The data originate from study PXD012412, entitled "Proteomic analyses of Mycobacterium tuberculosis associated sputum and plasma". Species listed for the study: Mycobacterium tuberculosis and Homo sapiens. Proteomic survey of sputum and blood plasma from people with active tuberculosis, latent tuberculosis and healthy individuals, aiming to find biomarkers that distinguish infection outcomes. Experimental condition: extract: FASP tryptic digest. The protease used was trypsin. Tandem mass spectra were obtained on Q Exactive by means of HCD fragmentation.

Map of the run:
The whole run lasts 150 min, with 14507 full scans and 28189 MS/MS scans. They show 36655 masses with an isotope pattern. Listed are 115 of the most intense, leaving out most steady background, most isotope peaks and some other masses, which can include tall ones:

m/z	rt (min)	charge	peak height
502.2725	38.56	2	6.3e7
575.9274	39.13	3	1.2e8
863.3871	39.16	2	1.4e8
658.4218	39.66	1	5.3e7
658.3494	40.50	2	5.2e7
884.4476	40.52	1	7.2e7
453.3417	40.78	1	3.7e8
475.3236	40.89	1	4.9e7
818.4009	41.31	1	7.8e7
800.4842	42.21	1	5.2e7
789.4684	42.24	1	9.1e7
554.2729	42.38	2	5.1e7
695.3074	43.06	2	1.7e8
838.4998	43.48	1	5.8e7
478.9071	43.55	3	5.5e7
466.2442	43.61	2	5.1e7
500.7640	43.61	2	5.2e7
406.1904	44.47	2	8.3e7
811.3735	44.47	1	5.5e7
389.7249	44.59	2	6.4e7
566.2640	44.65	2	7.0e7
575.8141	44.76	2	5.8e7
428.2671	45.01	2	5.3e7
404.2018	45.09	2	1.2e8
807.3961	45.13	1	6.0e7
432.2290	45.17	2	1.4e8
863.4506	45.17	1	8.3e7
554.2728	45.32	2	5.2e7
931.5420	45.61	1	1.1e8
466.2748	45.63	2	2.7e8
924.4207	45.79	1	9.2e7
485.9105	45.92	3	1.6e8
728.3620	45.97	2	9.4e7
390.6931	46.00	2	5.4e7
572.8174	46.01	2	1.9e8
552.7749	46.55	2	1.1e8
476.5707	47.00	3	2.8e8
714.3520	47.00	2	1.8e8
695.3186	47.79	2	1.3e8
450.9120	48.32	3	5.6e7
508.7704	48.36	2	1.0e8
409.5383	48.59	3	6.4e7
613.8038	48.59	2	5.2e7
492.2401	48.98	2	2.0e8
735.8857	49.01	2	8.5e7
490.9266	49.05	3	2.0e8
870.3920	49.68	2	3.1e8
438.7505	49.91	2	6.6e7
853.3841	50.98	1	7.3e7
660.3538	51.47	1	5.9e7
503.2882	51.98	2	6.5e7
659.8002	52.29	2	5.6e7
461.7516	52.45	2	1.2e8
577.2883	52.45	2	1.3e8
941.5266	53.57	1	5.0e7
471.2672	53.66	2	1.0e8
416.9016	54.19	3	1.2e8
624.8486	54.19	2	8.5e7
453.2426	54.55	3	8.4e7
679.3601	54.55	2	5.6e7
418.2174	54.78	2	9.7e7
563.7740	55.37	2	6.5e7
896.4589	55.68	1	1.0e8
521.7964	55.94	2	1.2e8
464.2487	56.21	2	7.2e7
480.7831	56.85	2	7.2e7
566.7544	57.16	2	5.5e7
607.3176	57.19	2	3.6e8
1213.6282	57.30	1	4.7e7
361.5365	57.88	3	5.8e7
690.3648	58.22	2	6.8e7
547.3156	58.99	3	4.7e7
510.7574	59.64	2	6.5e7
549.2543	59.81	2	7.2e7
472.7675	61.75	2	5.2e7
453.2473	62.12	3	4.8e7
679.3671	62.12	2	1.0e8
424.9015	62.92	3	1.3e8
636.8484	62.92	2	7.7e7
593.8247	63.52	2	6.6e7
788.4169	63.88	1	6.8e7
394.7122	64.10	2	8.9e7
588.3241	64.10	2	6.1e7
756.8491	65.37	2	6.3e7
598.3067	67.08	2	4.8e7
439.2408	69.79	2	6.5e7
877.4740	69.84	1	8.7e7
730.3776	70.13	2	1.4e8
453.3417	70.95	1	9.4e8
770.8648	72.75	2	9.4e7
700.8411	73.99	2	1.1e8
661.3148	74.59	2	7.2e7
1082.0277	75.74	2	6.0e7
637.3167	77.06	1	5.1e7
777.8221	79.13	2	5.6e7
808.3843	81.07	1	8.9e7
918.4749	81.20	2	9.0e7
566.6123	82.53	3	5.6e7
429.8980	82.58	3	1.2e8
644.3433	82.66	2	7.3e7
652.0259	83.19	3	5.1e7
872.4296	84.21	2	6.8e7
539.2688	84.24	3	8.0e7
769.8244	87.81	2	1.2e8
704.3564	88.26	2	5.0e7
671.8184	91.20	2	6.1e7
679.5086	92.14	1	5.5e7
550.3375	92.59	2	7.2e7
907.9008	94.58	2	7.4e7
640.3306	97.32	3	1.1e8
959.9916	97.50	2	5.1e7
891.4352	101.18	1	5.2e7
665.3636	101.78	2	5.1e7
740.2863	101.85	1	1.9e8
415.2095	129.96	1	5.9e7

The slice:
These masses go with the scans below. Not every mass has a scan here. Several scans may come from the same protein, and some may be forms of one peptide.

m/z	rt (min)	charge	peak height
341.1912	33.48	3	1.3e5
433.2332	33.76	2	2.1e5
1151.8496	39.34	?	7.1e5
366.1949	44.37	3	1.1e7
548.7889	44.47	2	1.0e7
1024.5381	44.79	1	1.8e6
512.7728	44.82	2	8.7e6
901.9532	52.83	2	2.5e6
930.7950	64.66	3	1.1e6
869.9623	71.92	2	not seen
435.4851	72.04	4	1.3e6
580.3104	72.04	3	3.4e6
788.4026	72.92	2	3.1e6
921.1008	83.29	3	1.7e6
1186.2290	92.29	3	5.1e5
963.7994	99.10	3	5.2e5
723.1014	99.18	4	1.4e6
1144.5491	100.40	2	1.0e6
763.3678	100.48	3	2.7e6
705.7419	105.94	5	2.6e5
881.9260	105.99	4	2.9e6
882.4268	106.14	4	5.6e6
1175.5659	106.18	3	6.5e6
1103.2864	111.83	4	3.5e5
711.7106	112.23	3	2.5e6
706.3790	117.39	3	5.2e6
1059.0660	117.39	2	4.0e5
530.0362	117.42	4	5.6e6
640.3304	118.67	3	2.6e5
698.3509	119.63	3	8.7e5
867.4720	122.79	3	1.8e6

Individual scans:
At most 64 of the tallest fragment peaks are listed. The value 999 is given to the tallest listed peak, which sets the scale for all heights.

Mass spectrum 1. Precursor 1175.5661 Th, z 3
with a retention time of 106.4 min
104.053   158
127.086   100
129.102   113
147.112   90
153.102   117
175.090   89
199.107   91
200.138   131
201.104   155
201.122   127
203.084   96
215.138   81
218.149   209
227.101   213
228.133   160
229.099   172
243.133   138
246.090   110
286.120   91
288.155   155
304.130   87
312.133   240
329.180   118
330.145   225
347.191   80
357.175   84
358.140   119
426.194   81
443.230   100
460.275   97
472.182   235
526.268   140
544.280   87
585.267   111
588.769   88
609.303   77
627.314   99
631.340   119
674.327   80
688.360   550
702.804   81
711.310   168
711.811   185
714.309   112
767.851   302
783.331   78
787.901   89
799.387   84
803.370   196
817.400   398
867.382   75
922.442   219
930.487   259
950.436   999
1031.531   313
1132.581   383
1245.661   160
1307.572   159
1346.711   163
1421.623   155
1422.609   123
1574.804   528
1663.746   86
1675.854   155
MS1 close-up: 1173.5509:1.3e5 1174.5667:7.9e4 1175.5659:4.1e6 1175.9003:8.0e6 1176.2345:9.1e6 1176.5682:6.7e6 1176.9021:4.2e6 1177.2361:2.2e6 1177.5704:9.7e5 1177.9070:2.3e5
Assignments: 950.436 b8; 688.360 y7; 1574.804 y15; 817.400 y8; 1132.581 y11; 1031.531 y10; 767.851 b13^2+; 930.487 y9; 472.182 PEMN internal; 330.145 TPM internal; 922.442 a8; 227.101 PE internal; 218.149 y2; 803.370 b7; 711.811 b12^2+ 13C; 229.099 PM internal; 711.310 b12^2+; 1346.711 y13; 1245.661 y12; 228.133 NL internal; 1307.572 b11; 104.053 immonium M; 201.104 PM-CO internal; 1675.854 y16; 1421.623 b12; 288.155 SVT internal; 243.133 LE internal; 200.138 y2-H2O; 201.122 y2-NH3; 358.140 PEM internal; 631.340 y6; 329.180 y3-H2O; 129.102 y1-H2O; 714.309 PEMNLE internal; 585.267 PEMNL internal; 246.090 MN internal; 443.230 PMTL internal; 460.275 y4; 203.084 b2; 199.107 TP internal; 286.120 b3-H2O; 147.112 y1; 787.901 y15^2+; 175.090 a2; 588.769 b10^2+; 304.130 b3; 544.280 PMTLT internal; 1663.746 b14; 357.175 NLE internal; 799.387 y8-H2O; 702.804 b12-NH3^2+; 215.138 TL internal; 347.191 y3; 674.327 b6; 867.382 b15-NH3^2+
Potential peptides:
* AMTVDREFPEMNLESVTPMTLTTLEGGNLEAK (0.99)
Source protein: Lipocalin-1 (LCN1, P31025)

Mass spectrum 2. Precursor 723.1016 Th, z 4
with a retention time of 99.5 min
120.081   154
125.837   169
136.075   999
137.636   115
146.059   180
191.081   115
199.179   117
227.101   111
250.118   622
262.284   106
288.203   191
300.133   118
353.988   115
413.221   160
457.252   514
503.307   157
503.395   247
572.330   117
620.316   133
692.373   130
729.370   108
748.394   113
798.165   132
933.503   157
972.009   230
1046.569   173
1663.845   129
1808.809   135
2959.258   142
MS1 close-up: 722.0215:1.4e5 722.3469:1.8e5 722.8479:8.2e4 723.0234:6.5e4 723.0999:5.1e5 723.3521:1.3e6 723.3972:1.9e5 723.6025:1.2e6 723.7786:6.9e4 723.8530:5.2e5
Assignments: 136.075 immonium Y; 250.118 a2; 457.252 y4; 1046.569 y9; 120.081 immonium F; 620.316 y5; 692.373 y12^2+; 227.101 PE internal
Potential peptides:
* NYPENTYYSNFISHLANIKYPGQR (0.60)
Source protein: Carbonic anhydrase 6 (CA6, P23280), if the peptide is right

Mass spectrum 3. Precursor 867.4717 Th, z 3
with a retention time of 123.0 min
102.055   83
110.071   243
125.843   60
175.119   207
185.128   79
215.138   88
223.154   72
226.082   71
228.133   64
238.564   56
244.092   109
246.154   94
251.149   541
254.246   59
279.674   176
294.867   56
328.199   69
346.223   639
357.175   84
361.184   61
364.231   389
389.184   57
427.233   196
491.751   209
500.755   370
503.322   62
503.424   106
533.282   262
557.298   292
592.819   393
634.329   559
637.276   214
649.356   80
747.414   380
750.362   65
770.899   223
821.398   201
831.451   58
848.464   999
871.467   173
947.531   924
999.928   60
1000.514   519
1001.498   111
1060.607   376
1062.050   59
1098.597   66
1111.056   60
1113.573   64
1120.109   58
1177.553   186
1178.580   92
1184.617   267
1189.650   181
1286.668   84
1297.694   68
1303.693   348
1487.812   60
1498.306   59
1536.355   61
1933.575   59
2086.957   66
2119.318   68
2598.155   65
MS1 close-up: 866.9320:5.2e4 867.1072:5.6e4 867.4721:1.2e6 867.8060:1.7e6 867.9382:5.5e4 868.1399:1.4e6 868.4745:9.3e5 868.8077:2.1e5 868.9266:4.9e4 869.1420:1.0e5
Assignments: 1303.693 y12; 1184.617 b12; 110.071 immonium H; 175.119 y1; 871.467 y8-NH3; 1286.668 y12-NH3; 357.175 b3; 102.055 immonium E; 1297.694 b13; 228.133 b2; 1113.573 b11; 1487.812 y14
Potential peptides:
* VQEVLLSSGEAALAKDTPPAHPITR (0.35)
Source protein: Microtubule organization protein AKNA (AKNA, Q7Z591), if the peptide is right

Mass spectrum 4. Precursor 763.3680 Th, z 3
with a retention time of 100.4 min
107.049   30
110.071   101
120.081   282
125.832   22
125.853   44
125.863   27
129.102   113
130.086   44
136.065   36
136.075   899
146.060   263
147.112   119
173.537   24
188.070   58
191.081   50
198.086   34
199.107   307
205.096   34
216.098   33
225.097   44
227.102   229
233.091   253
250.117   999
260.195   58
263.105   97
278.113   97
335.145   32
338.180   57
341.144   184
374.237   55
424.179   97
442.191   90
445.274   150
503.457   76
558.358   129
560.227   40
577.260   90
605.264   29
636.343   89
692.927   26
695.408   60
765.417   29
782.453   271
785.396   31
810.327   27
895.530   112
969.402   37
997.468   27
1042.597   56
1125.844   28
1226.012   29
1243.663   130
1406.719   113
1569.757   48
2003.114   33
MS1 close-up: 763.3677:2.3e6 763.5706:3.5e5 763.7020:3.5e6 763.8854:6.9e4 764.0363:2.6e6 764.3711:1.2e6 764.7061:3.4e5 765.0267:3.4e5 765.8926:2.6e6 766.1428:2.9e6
Assignments: 250.117 a2; 136.075 immonium Y; 199.107 PE-CO internal; 120.081 immonium F; 782.453 y7; 227.102 PE internal; 341.144 PEN internal; 445.274 y4; 1243.663 y11; 558.358 y5; 147.112 y1; 1406.719 y12; 129.102 y1-H2O; 895.530 y8; 110.071 immonium H; 278.113 b2; 442.191 PENT internal; 695.408 y6; 260.195 y2; 338.180 ISH internal; 1042.597 y9; 374.237 y3; 130.086 y1-NH3; 225.097 SH internal; 198.086 NT-H2O internal; 216.098 NT internal; 785.396 y13^2+; 765.417 y7-NH3; 997.468 y17-NH3^2+
Potential peptides:
* NYPENTYYSNFISHLANIK (0.99)
Source protein: Carbonic anhydrase 6 (CA6, P23280)

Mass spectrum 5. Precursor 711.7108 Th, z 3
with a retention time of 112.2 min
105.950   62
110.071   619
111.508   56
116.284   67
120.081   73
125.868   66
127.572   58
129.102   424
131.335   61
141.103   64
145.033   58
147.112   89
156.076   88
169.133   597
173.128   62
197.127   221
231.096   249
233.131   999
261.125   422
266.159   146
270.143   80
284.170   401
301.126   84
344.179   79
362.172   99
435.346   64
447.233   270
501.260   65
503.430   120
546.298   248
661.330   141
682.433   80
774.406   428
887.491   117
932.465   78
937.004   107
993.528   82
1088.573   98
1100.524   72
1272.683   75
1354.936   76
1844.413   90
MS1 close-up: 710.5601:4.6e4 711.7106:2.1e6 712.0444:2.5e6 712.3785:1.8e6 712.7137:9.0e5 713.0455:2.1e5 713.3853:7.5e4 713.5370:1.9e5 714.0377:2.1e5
Assignments: 233.131 a2; 110.071 immonium H; 774.406 y6; 129.102 y1-H2O; 261.125 b2; 284.170 y2; 447.233 y3; 231.096 TE internal; 546.298 y4; 197.127 b2-CH4SO; 266.159 y2-H2O; 661.330 y5; 887.491 y7; 937.004 y16^2+; 362.172 b3; 1088.573 y9; 147.112 y1; 301.126 YH internal; 993.528 y17^2+; 344.179 LTE internal; 932.465 b8; 1272.683 y11
Potential peptides:
* M[Oxidation]LTELEKALNSIIDVYHK (0.99)
Source protein: Protein S100-A8 (S100A8, P05109)

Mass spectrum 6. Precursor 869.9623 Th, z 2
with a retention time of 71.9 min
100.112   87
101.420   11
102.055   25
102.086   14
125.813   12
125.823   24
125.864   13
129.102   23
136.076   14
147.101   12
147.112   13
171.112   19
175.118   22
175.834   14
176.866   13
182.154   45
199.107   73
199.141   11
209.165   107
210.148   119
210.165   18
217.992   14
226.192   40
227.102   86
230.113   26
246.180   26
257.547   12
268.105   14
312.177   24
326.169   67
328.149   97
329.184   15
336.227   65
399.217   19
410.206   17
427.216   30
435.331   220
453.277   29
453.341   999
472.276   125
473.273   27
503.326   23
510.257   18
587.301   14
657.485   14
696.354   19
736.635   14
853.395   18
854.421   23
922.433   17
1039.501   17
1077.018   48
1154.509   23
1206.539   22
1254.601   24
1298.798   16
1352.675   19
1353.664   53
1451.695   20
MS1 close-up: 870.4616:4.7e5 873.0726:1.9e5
Assignments: 230.113 b2; 102.055 immonium E; 312.177 y2; 175.118 y1; 329.184 b3
Potential peptides:
* TQVWKLENSLLDHR (0.90)
Source protein: Carbonic anhydrase 6 (CA6, P23280)

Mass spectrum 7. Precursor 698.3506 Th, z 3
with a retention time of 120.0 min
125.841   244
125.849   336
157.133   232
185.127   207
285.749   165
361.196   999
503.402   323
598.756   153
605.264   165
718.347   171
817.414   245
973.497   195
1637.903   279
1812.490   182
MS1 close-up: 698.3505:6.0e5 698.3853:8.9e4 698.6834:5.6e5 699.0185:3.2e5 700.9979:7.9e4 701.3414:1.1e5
Assignments: 361.196 y2; 817.414 y6; 157.133 a2; 185.127 b2; 973.497 y8; 718.347 y5; 605.264 y4
Potential peptides:
* ALASYVAACQAAGVVIEDWR (0.90)
Source protein: IgGFc-binding protein (FCGBP, Q9Y6R7)

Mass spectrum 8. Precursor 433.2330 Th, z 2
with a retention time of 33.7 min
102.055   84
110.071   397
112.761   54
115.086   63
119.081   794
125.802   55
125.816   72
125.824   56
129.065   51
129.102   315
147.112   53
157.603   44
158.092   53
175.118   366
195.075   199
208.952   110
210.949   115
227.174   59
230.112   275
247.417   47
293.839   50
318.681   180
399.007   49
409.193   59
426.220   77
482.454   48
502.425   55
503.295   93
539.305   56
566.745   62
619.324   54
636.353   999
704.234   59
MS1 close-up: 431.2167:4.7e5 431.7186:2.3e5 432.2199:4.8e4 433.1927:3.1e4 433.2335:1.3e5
Assignments: 636.353 y5; 110.071 immonium H; 175.118 y1; 230.112 b2; 318.681 y5^2+; 426.220 y3; 409.193 y3-NH3; 539.305 y4; 619.324 y5-NH3; 158.092 y1-NH3
Potential peptides:
* TQPLNHR (0.95)
Source protein: Carbonic anhydrase 6 (CA6, P23280)

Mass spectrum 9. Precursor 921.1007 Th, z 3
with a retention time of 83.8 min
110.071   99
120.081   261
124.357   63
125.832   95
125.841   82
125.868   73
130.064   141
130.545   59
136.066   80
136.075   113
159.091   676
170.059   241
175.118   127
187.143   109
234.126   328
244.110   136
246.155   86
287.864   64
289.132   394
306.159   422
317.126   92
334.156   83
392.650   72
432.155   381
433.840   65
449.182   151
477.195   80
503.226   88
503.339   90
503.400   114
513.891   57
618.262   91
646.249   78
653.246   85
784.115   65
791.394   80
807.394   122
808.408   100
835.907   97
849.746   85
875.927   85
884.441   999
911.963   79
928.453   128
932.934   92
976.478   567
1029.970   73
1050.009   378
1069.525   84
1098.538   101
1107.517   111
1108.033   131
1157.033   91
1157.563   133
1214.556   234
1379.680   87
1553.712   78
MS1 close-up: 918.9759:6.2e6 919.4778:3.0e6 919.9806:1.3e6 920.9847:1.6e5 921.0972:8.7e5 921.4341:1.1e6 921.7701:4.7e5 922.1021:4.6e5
Assignments: 884.441 y16^2+; 159.091 immonium W; 976.478 y18^2+; 306.159 a2; 1050.009 y19^2+; 120.081 immonium F; 1214.556 y22^2+; 449.182 b3; 175.118 y1; 807.394 y14^2+; 136.075 immonium Y; 1107.517 y20^2+; 1098.538 y20-H2O^2+; 110.071 immonium H; 835.907 y15^2+; 1379.680 y12; 875.927 y16-NH3^2+; 334.156 b2; 477.195 FDVD internal
Potential peptides:
* WFDVDFPSPGPHGGDKETYNNIIR (0.90)
Source protein: Mucin-5AC (MUC5AC, P98088)

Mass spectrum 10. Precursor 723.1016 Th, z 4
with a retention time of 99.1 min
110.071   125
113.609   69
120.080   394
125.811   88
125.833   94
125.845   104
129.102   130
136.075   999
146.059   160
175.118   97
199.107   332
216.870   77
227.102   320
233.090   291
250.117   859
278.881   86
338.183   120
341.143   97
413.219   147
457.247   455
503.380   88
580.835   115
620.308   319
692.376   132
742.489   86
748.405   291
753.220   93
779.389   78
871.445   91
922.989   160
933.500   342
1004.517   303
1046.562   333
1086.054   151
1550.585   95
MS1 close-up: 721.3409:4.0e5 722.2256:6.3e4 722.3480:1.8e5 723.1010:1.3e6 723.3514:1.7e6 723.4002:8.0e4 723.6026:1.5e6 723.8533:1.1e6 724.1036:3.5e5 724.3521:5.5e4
Compared with scan 4, the neutral mass is about 601.30 Da heavier. Shifted by that mass, divided by the ion's charge: scan 4's y1 to 748.405 (y6 here), y4 to 1046.562 (y9 here), y13^2+ to 1086.054 (y18^2+ here).
Assignments: 136.075 immonium Y; 250.117 a2; 457.247 y4; 120.080 immonium F; 1046.562 y9; 199.107 PE-CO internal; 227.102 PE internal; 620.308 y5; 1004.517 y17^2+; 748.405 y6; 922.989 y16^2+; 1086.054 y18^2+; 692.376 y12^2+; 110.071 immonium H; 338.183 ISH internal; 341.143 PEN internal; 175.118 y1; 871.445 y22^3+
Potential peptides:
* NYPENTYYSNFISHLANIKYPGQR (0.90)
Source protein: Carbonic anhydrase 6 (CA6, P23280)

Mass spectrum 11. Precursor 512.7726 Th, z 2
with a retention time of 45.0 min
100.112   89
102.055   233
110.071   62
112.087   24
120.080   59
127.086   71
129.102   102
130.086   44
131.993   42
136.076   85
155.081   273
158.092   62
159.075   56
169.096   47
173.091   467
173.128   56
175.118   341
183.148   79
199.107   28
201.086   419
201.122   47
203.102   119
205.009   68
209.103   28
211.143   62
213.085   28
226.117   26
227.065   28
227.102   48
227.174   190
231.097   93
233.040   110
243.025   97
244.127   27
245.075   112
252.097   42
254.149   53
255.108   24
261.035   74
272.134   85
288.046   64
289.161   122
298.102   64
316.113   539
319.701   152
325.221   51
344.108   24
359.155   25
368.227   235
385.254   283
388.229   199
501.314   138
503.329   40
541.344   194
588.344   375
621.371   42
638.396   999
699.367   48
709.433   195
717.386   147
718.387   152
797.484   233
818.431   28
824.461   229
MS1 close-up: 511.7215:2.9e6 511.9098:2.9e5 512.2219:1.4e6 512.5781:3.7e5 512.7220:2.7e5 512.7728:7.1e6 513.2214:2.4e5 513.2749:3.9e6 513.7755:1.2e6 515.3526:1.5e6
Assignments: 638.396 y6; 316.113 b3; 173.091 a2; 201.086 b2; 175.118 y1; 385.254 y3; 155.081 PG internal; 368.227 y3-NH3; 102.055 immonium E; 824.461 y8; 709.433 y7; 541.344 y5; 319.701 y6^2+; 245.075 ED internal; 183.148 PL-CO internal; 127.086 PG-CO internal; 298.102 b3-H2O; 211.143 PL internal; 158.092 y1-NH3; 254.149 PGV internal; 169.096 AP internal; 621.371 y6-NH3; 227.065 ED-H2O internal; 226.117 APG internal; 112.087 immonium R-NH3
Potential peptides:
* AEDAPGVPLR (0.99)
Source protein: Mucin-5AC (MUC5AC, P98088)

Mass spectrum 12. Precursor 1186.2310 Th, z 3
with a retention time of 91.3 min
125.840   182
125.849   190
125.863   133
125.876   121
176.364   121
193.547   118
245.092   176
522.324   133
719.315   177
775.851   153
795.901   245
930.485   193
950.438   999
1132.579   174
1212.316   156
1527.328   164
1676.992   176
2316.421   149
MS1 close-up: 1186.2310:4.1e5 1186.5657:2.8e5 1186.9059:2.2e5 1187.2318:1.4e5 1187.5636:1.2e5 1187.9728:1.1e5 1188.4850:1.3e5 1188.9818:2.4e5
Against scan 1, the neutral mass is about 31.99 Da heavier. Recurring here: that scan's b8, y9 and y11.
Assignments: 950.438 b8; 795.901 y15^2+; 930.485 y9; 719.315 b12^2+; 245.092 PM[Oxidation] internal; 1132.579 y11; 775.851 b13^2+
Potential peptides:
* AMTVDREFPEM[Oxidation]NLESVTPM[Oxidation]TLTTLEGGNLEAK (0.60)
Source protein: Lipocalin-1 (LCN1, P31025), if the peptide is right

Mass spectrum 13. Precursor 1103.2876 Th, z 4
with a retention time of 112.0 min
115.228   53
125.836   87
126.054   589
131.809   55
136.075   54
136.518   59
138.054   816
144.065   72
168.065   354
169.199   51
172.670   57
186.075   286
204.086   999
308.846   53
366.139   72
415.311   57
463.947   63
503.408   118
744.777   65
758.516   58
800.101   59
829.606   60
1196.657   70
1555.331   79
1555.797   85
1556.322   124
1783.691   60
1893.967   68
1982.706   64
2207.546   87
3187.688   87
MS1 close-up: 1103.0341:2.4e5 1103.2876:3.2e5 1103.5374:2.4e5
Assignments: -
Potential peptides: no confident match

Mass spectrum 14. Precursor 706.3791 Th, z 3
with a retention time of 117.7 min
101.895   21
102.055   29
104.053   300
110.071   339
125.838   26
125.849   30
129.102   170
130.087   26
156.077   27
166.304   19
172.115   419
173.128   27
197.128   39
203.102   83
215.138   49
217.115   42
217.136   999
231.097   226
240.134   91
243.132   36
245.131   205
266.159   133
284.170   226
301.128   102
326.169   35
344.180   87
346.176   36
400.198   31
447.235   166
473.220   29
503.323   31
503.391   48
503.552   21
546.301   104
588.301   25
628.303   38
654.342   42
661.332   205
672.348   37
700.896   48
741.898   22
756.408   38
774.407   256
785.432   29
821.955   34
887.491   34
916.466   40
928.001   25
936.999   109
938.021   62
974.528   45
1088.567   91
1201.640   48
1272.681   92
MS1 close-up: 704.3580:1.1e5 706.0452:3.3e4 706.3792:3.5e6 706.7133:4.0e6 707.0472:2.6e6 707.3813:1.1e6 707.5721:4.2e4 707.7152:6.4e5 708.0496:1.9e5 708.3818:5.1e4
Compared with scan 5, this peptide measures about 16.00 Da lighter. Recurring here: scan 5's y3, y4, y5, y6, y7, y9, y11 and y16^2+. Moved by the same mass: scan 5's b2 to 245.131, b3 to 346.176, b8 to 916.466.
Assignments: 217.136 a2; 110.071 immonium H; 104.053 immonium M; 774.407 y6; 231.097 TE internal; 284.170 y2; 245.131 b2; 661.332 y5; 129.102 y1-H2O; 447.235 y3; 266.159 y2-H2O; 936.999 y16^2+; 546.301 y4; 301.128 YH internal; 1272.681 y11; 1088.567 y9; 344.180 LTE internal; 203.102 TE-CO internal; 215.138 LT internal; 700.896 y12^2+; 1201.640 y10; 974.528 y8; 916.466 b8; 197.128 LT-H2O internal; 756.408 y6-H2O; 672.348 b12^2+; 346.176 b3; 243.132 EL internal; 326.169 LTE-H2O internal; 887.491 y7; 821.955 y14^2+; 102.055 immonium E; 473.220 TELE internal; 130.087 y1-NH3; 928.001 y16-H2O^2+; 588.301 b5
Potential peptides:
* MLTELEKALNSIIDVYHK (0.99)
Source protein: Protein S100-A8 (S100A8, P05109)

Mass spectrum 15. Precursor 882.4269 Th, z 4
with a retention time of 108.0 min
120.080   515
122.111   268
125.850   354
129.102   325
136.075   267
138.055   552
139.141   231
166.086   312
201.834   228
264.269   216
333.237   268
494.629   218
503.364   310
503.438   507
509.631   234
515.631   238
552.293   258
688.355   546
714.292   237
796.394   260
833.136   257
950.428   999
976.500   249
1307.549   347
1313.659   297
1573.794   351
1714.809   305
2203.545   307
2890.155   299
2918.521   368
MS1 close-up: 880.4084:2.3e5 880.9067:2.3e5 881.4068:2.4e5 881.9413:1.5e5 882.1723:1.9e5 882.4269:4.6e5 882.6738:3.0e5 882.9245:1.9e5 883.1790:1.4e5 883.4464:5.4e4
Assignments: -
Potential peptides: unidentified

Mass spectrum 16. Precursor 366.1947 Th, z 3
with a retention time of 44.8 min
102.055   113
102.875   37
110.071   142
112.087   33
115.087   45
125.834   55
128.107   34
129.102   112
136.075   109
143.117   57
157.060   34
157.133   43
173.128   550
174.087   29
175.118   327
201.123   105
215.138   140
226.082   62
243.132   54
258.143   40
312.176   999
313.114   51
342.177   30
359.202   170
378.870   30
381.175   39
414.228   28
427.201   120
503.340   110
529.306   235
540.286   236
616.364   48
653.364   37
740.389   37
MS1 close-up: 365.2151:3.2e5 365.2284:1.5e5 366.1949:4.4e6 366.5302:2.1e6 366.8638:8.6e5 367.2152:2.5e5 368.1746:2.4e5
Assignments: 312.176 y2; 173.128 SL-CO internal; 175.118 y1; 540.286 y4; 110.071 immonium H; 215.138 a2; 427.201 y3; 102.055 immonium E; 201.123 SL internal; 243.132 b2; 653.364 y5; 112.087 immonium R-NH3
Potential peptides:
* LENSLLDHR (0.99)
Source protein: Carbonic anhydrase 6 (CA6, P23280)

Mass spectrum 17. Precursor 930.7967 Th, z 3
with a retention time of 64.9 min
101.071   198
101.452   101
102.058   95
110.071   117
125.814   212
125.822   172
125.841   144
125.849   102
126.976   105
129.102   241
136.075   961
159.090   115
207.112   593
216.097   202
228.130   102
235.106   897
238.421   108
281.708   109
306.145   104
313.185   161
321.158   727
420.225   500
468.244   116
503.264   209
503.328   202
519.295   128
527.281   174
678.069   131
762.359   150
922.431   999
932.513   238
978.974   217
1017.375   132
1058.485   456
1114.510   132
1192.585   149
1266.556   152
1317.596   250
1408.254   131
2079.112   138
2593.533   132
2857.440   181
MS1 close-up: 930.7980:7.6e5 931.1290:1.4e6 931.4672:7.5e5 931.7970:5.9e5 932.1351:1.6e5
Assignments: 922.431 y16^2+; 136.075 immonium Y; 235.106 b2; 321.158 y2; 207.112 a2; 420.225 y3; 1058.485 y9; 1317.596 y11; 129.102 y1-H2O; 978.974 y17^2+; 216.097 SQ internal; 101.071 immonium Q; 527.281 PSKDV internal; 313.185 PSK internal; 1192.585 y21^2+; 519.295 y4; 110.071 immonium H; 306.145 b3
Potential peptides:
* YAATSQVLLPSKDVMQGTDEHVVC[Propionamide]K (0.40)
Source protein: Immunoglobulin heavy constant mu (IGHM, P01871), if the peptide is right

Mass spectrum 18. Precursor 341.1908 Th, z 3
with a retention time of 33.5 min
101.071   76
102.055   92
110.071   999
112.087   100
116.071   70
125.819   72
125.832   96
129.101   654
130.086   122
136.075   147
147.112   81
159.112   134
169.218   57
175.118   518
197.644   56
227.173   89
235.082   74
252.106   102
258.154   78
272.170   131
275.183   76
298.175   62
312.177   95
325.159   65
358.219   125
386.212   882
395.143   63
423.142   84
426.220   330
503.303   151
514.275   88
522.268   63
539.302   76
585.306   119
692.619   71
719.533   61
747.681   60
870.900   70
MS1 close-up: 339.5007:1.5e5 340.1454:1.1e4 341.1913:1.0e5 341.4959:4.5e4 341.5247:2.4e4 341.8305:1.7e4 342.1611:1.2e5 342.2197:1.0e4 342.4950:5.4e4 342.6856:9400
Relative to scan 8, the neutral mass is about 156.10 Da heavier. The peaks in common include that scan's y1, y3 and y4. Shifted by that mass: that scan's b2 to 386.212 (b3 here).
Assignments: 110.071 immonium H; 386.212 b3; 175.118 y1; 426.220 y3; 358.219 a3; 252.106 NH internal; 112.087 immonium R-NH3; 312.177 y2; 258.154 b2; 539.302 y4; 101.071 immonium Q; 522.268 y4-NH3
Potential peptides:
* RTQPLNHR (0.98)
Source protein: Carbonic anhydrase 6 (CA6, P23280)

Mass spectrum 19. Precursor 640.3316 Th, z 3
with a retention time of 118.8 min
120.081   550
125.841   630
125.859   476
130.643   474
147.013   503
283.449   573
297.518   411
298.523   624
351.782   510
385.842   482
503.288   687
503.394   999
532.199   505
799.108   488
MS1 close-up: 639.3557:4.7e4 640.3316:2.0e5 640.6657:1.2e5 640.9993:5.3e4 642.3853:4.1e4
Assignments: -
Potential peptides: unassigned

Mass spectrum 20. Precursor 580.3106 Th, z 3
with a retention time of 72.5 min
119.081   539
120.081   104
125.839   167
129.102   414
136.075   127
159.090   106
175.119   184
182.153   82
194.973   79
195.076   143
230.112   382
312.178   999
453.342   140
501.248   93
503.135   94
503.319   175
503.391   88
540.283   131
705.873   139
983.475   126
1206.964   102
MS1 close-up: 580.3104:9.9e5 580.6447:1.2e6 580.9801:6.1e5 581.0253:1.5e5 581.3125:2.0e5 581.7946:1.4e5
The same neutral mass as scan 6, in a different charge state. Recurring here: scan 6's b2, y1 and y2.
Assignments: 312.178 y2; 230.112 b2; 175.119 y1; 705.873 y11^2+; 540.283 y4; 983.475 y8; 159.090 immonium W
Potential peptides:
* TQVWKLENSLLDHR (0.90)
Source protein: Carbonic anhydrase 6 (CA6, P23280)

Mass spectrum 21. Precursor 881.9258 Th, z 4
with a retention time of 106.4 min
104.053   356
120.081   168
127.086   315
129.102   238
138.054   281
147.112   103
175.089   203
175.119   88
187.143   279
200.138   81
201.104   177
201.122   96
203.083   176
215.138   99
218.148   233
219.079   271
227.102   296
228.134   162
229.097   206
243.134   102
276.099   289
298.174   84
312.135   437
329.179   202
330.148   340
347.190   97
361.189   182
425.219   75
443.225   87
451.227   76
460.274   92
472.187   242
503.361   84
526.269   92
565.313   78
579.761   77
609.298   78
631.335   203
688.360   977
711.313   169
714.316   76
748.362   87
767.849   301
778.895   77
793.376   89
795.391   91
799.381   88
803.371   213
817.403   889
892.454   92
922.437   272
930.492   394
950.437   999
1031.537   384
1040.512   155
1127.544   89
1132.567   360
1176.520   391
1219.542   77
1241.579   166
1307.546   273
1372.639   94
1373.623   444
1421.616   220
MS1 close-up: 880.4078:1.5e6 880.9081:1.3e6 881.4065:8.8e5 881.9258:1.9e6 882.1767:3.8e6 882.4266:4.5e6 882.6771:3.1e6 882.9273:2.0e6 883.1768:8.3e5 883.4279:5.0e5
Same neutral mass as scan 1, in a different charge state and at about the same time. Recurring here: that scan's y3, y4, y6, y7, y8, y9, y10 and y11.
Assignments: 950.437 b8; 688.360 y7; 817.403 y8; 312.135 TPM-H2O internal; 930.492 y9; 1176.520 b10; 1031.537 y10; 1132.567 y11; 104.053 immonium M; 330.148 TPM internal; 767.849 b13^2+; 227.102 PE internal; 187.143 TL-CO internal; 1307.546 b11; 922.437 a8; 472.187 PEMN internal; 129.102 y1-H2O; 218.148 y2; 1421.616 b12; 803.371 b7; 229.097 PM internal; 175.089 a2; 631.335 y6; 329.179 y3-H2O; 201.104 PM-CO internal; 203.083 b2; 711.313 b12^2+; 120.081 immonium F; 228.134 NL internal; 147.112 y1; 243.134 LE internal; 215.138 TL internal; 347.190 y3; 201.122 y2-NH3; 460.274 y4; 799.381 y8-H2O; 298.174 VTP internal; 200.138 y2-H2O; 778.895 y15-H2O^2+; 579.761 b10-H2O^2+
Potential peptides:
* AMTVDREFPEMNLESVTPMTLTTLEGGNLEAK (0.99)
Source protein: Lipocalin-1 (LCN1, P31025)

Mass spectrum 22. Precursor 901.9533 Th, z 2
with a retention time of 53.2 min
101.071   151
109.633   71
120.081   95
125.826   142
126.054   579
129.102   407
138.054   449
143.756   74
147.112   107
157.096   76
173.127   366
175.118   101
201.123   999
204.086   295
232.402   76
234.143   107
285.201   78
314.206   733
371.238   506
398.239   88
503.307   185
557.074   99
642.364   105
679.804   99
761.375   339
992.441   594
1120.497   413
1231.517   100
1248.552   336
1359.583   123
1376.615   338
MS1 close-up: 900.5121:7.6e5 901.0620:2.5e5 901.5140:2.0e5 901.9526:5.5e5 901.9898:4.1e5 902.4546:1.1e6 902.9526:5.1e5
Assignments: 201.123 b2; 314.206 b3; 992.441 y9; 371.238 y3; 1120.497 y10; 173.127 a2; 761.375 y7; 1376.615 y12; 1248.552 y11; 101.071 immonium Q; 1359.583 y12-NH3; 175.118 y1; 679.804 y12-H2O^2+
Potential peptides:
* SLIIQQQGC[Propionamide]SSSEPVR (0.75)
Source protein: Mucin-5AC (MUC5AC, P98088), if the peptide is right

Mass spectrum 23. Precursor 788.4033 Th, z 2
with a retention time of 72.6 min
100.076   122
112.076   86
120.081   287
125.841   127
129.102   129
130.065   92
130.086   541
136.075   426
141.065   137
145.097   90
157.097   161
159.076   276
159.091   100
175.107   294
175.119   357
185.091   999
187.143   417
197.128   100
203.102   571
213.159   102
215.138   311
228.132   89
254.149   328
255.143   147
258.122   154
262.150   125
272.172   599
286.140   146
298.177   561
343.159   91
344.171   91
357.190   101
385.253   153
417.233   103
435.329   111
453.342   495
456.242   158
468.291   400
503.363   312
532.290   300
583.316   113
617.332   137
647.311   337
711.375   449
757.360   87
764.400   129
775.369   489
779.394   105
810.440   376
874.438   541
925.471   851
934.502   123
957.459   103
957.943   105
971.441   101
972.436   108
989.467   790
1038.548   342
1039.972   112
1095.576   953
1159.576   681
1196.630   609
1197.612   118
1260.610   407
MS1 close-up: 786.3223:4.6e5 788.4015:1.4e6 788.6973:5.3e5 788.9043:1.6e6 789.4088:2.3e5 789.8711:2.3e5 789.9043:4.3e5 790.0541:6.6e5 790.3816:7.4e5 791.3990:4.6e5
Assignments: 185.091 b2-H2O; 1095.576 y10-CH4SO; 925.471 y8-CH4SO; 989.467 y8; 1159.576 y10; 1196.630 y11-CH4SO; 272.172 y2; 203.102 b2; 298.177 b3-H2O; 874.438 y7; 775.369 y6; 711.375 y6-CH4SO; 187.143 TL-CO internal; 1260.610 y11; 468.291 y4-CH4SO; 810.440 y7-CH4SO; 175.119 y1; 1038.548 y9-CH4SO; 647.311 y5; 215.138 TL internal; 532.290 y4; 175.107 a2; 159.076 TG internal; 456.242 b5-H2O; 385.253 y3; 255.143 y2-NH3; 286.140 GLD internal; 141.065 TG-H2O internal; 583.316 y5-CH4SO; 972.436 y8-NH3; 779.394 prec-H2O^2+; 417.233 b4; 197.128 TL-H2O internal; 343.159 DVQ internal; 228.132 VQ internal; 757.360 y6-H2O
Potential peptides:
* TTLTGLDVQDM[Oxidation]LPR (0.99)
Source protein: Carbonic anhydrase 6 (CA6, P23280)

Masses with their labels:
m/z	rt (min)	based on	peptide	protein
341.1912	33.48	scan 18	RTQPLNHR	CA6
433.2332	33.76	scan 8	TQPLNHR	CA6
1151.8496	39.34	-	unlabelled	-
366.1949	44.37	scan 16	LENSLLDHR	CA6
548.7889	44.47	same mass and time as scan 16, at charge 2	LENSLLDHR	CA6
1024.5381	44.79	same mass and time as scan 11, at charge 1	AEDAPGVPLR	MUC5AC
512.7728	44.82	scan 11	AEDAPGVPLR	MUC5AC
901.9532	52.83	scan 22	SLIIQQQGC[Propionamide]SSSEPVR (uncertain)	MUC5AC, if the peptide is right
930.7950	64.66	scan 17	YAATSQVLLPSKDVMQGTDEHVVC[Propionamide]K (only a guess)	IGHM, if the peptide is right
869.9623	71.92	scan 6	TQVWKLENSLLDHR	CA6
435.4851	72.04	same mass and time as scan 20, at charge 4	TQVWKLENSLLDHR	CA6
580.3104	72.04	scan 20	TQVWKLENSLLDHR	CA6
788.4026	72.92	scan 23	TTLTGLDVQDM[Oxidation]LPR	CA6
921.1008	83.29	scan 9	WFDVDFPSPGPHGGDKETYNNIIR	MUC5AC
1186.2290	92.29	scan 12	AMTVDREFPEM[Oxidation]NLESVTPM[Oxidation]TLTTLEGGNLEAK (uncertain)	LCN1, if the peptide is right
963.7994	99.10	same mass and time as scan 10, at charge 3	NYPENTYYSNFISHLANIKYPGQR	CA6
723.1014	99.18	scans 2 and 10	NYPENTYYSNFISHLANIKYPGQR	CA6
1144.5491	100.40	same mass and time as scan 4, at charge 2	NYPENTYYSNFISHLANIK	CA6
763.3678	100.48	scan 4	NYPENTYYSNFISHLANIK	CA6
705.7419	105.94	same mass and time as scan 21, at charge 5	AMTVDREFPEMNLESVTPMTLTTLEGGNLEAK	LCN1
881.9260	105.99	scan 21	AMTVDREFPEMNLESVTPMTLTTLEGGNLEAK	LCN1
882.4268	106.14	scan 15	unlabelled	-
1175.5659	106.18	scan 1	AMTVDREFPEMNLESVTPMTLTTLEGGNLEAK	LCN1
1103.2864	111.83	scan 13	unlabelled	-
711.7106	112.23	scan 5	M[Oxidation]LTELEKALNSIIDVYHK	S100A8
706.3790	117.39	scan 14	MLTELEKALNSIIDVYHK	S100A8
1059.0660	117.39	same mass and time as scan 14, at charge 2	MLTELEKALNSIIDVYHK	S100A8
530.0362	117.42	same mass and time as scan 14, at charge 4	MLTELEKALNSIIDVYHK	S100A8
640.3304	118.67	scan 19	unlabelled	-
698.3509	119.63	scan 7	ALASYVAACQAAGVVIEDWR	FCGBP
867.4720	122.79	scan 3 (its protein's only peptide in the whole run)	VQEVLLSSGEAALAKDTPPAHPITR (only a guess)	AKNA, if the peptide is right (rests on one peptide)

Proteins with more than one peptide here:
- Scans 4, 6, 8, 10, 16, 18, 20 and 23: 7 peptides of Carbonic anhydrase 6 (CA6, P23280). These scans cover residues 170-207, 242-255 and 265-272 of its 308 residues. Scan 2 may belong here too.
- Scans 9 and 11: 2 peptides of Mucin-5AC (MUC5AC, P98088). These scans cover residues 1431-1440 and 1752-1775 of its 5654 residues. Scan 22 may belong here too.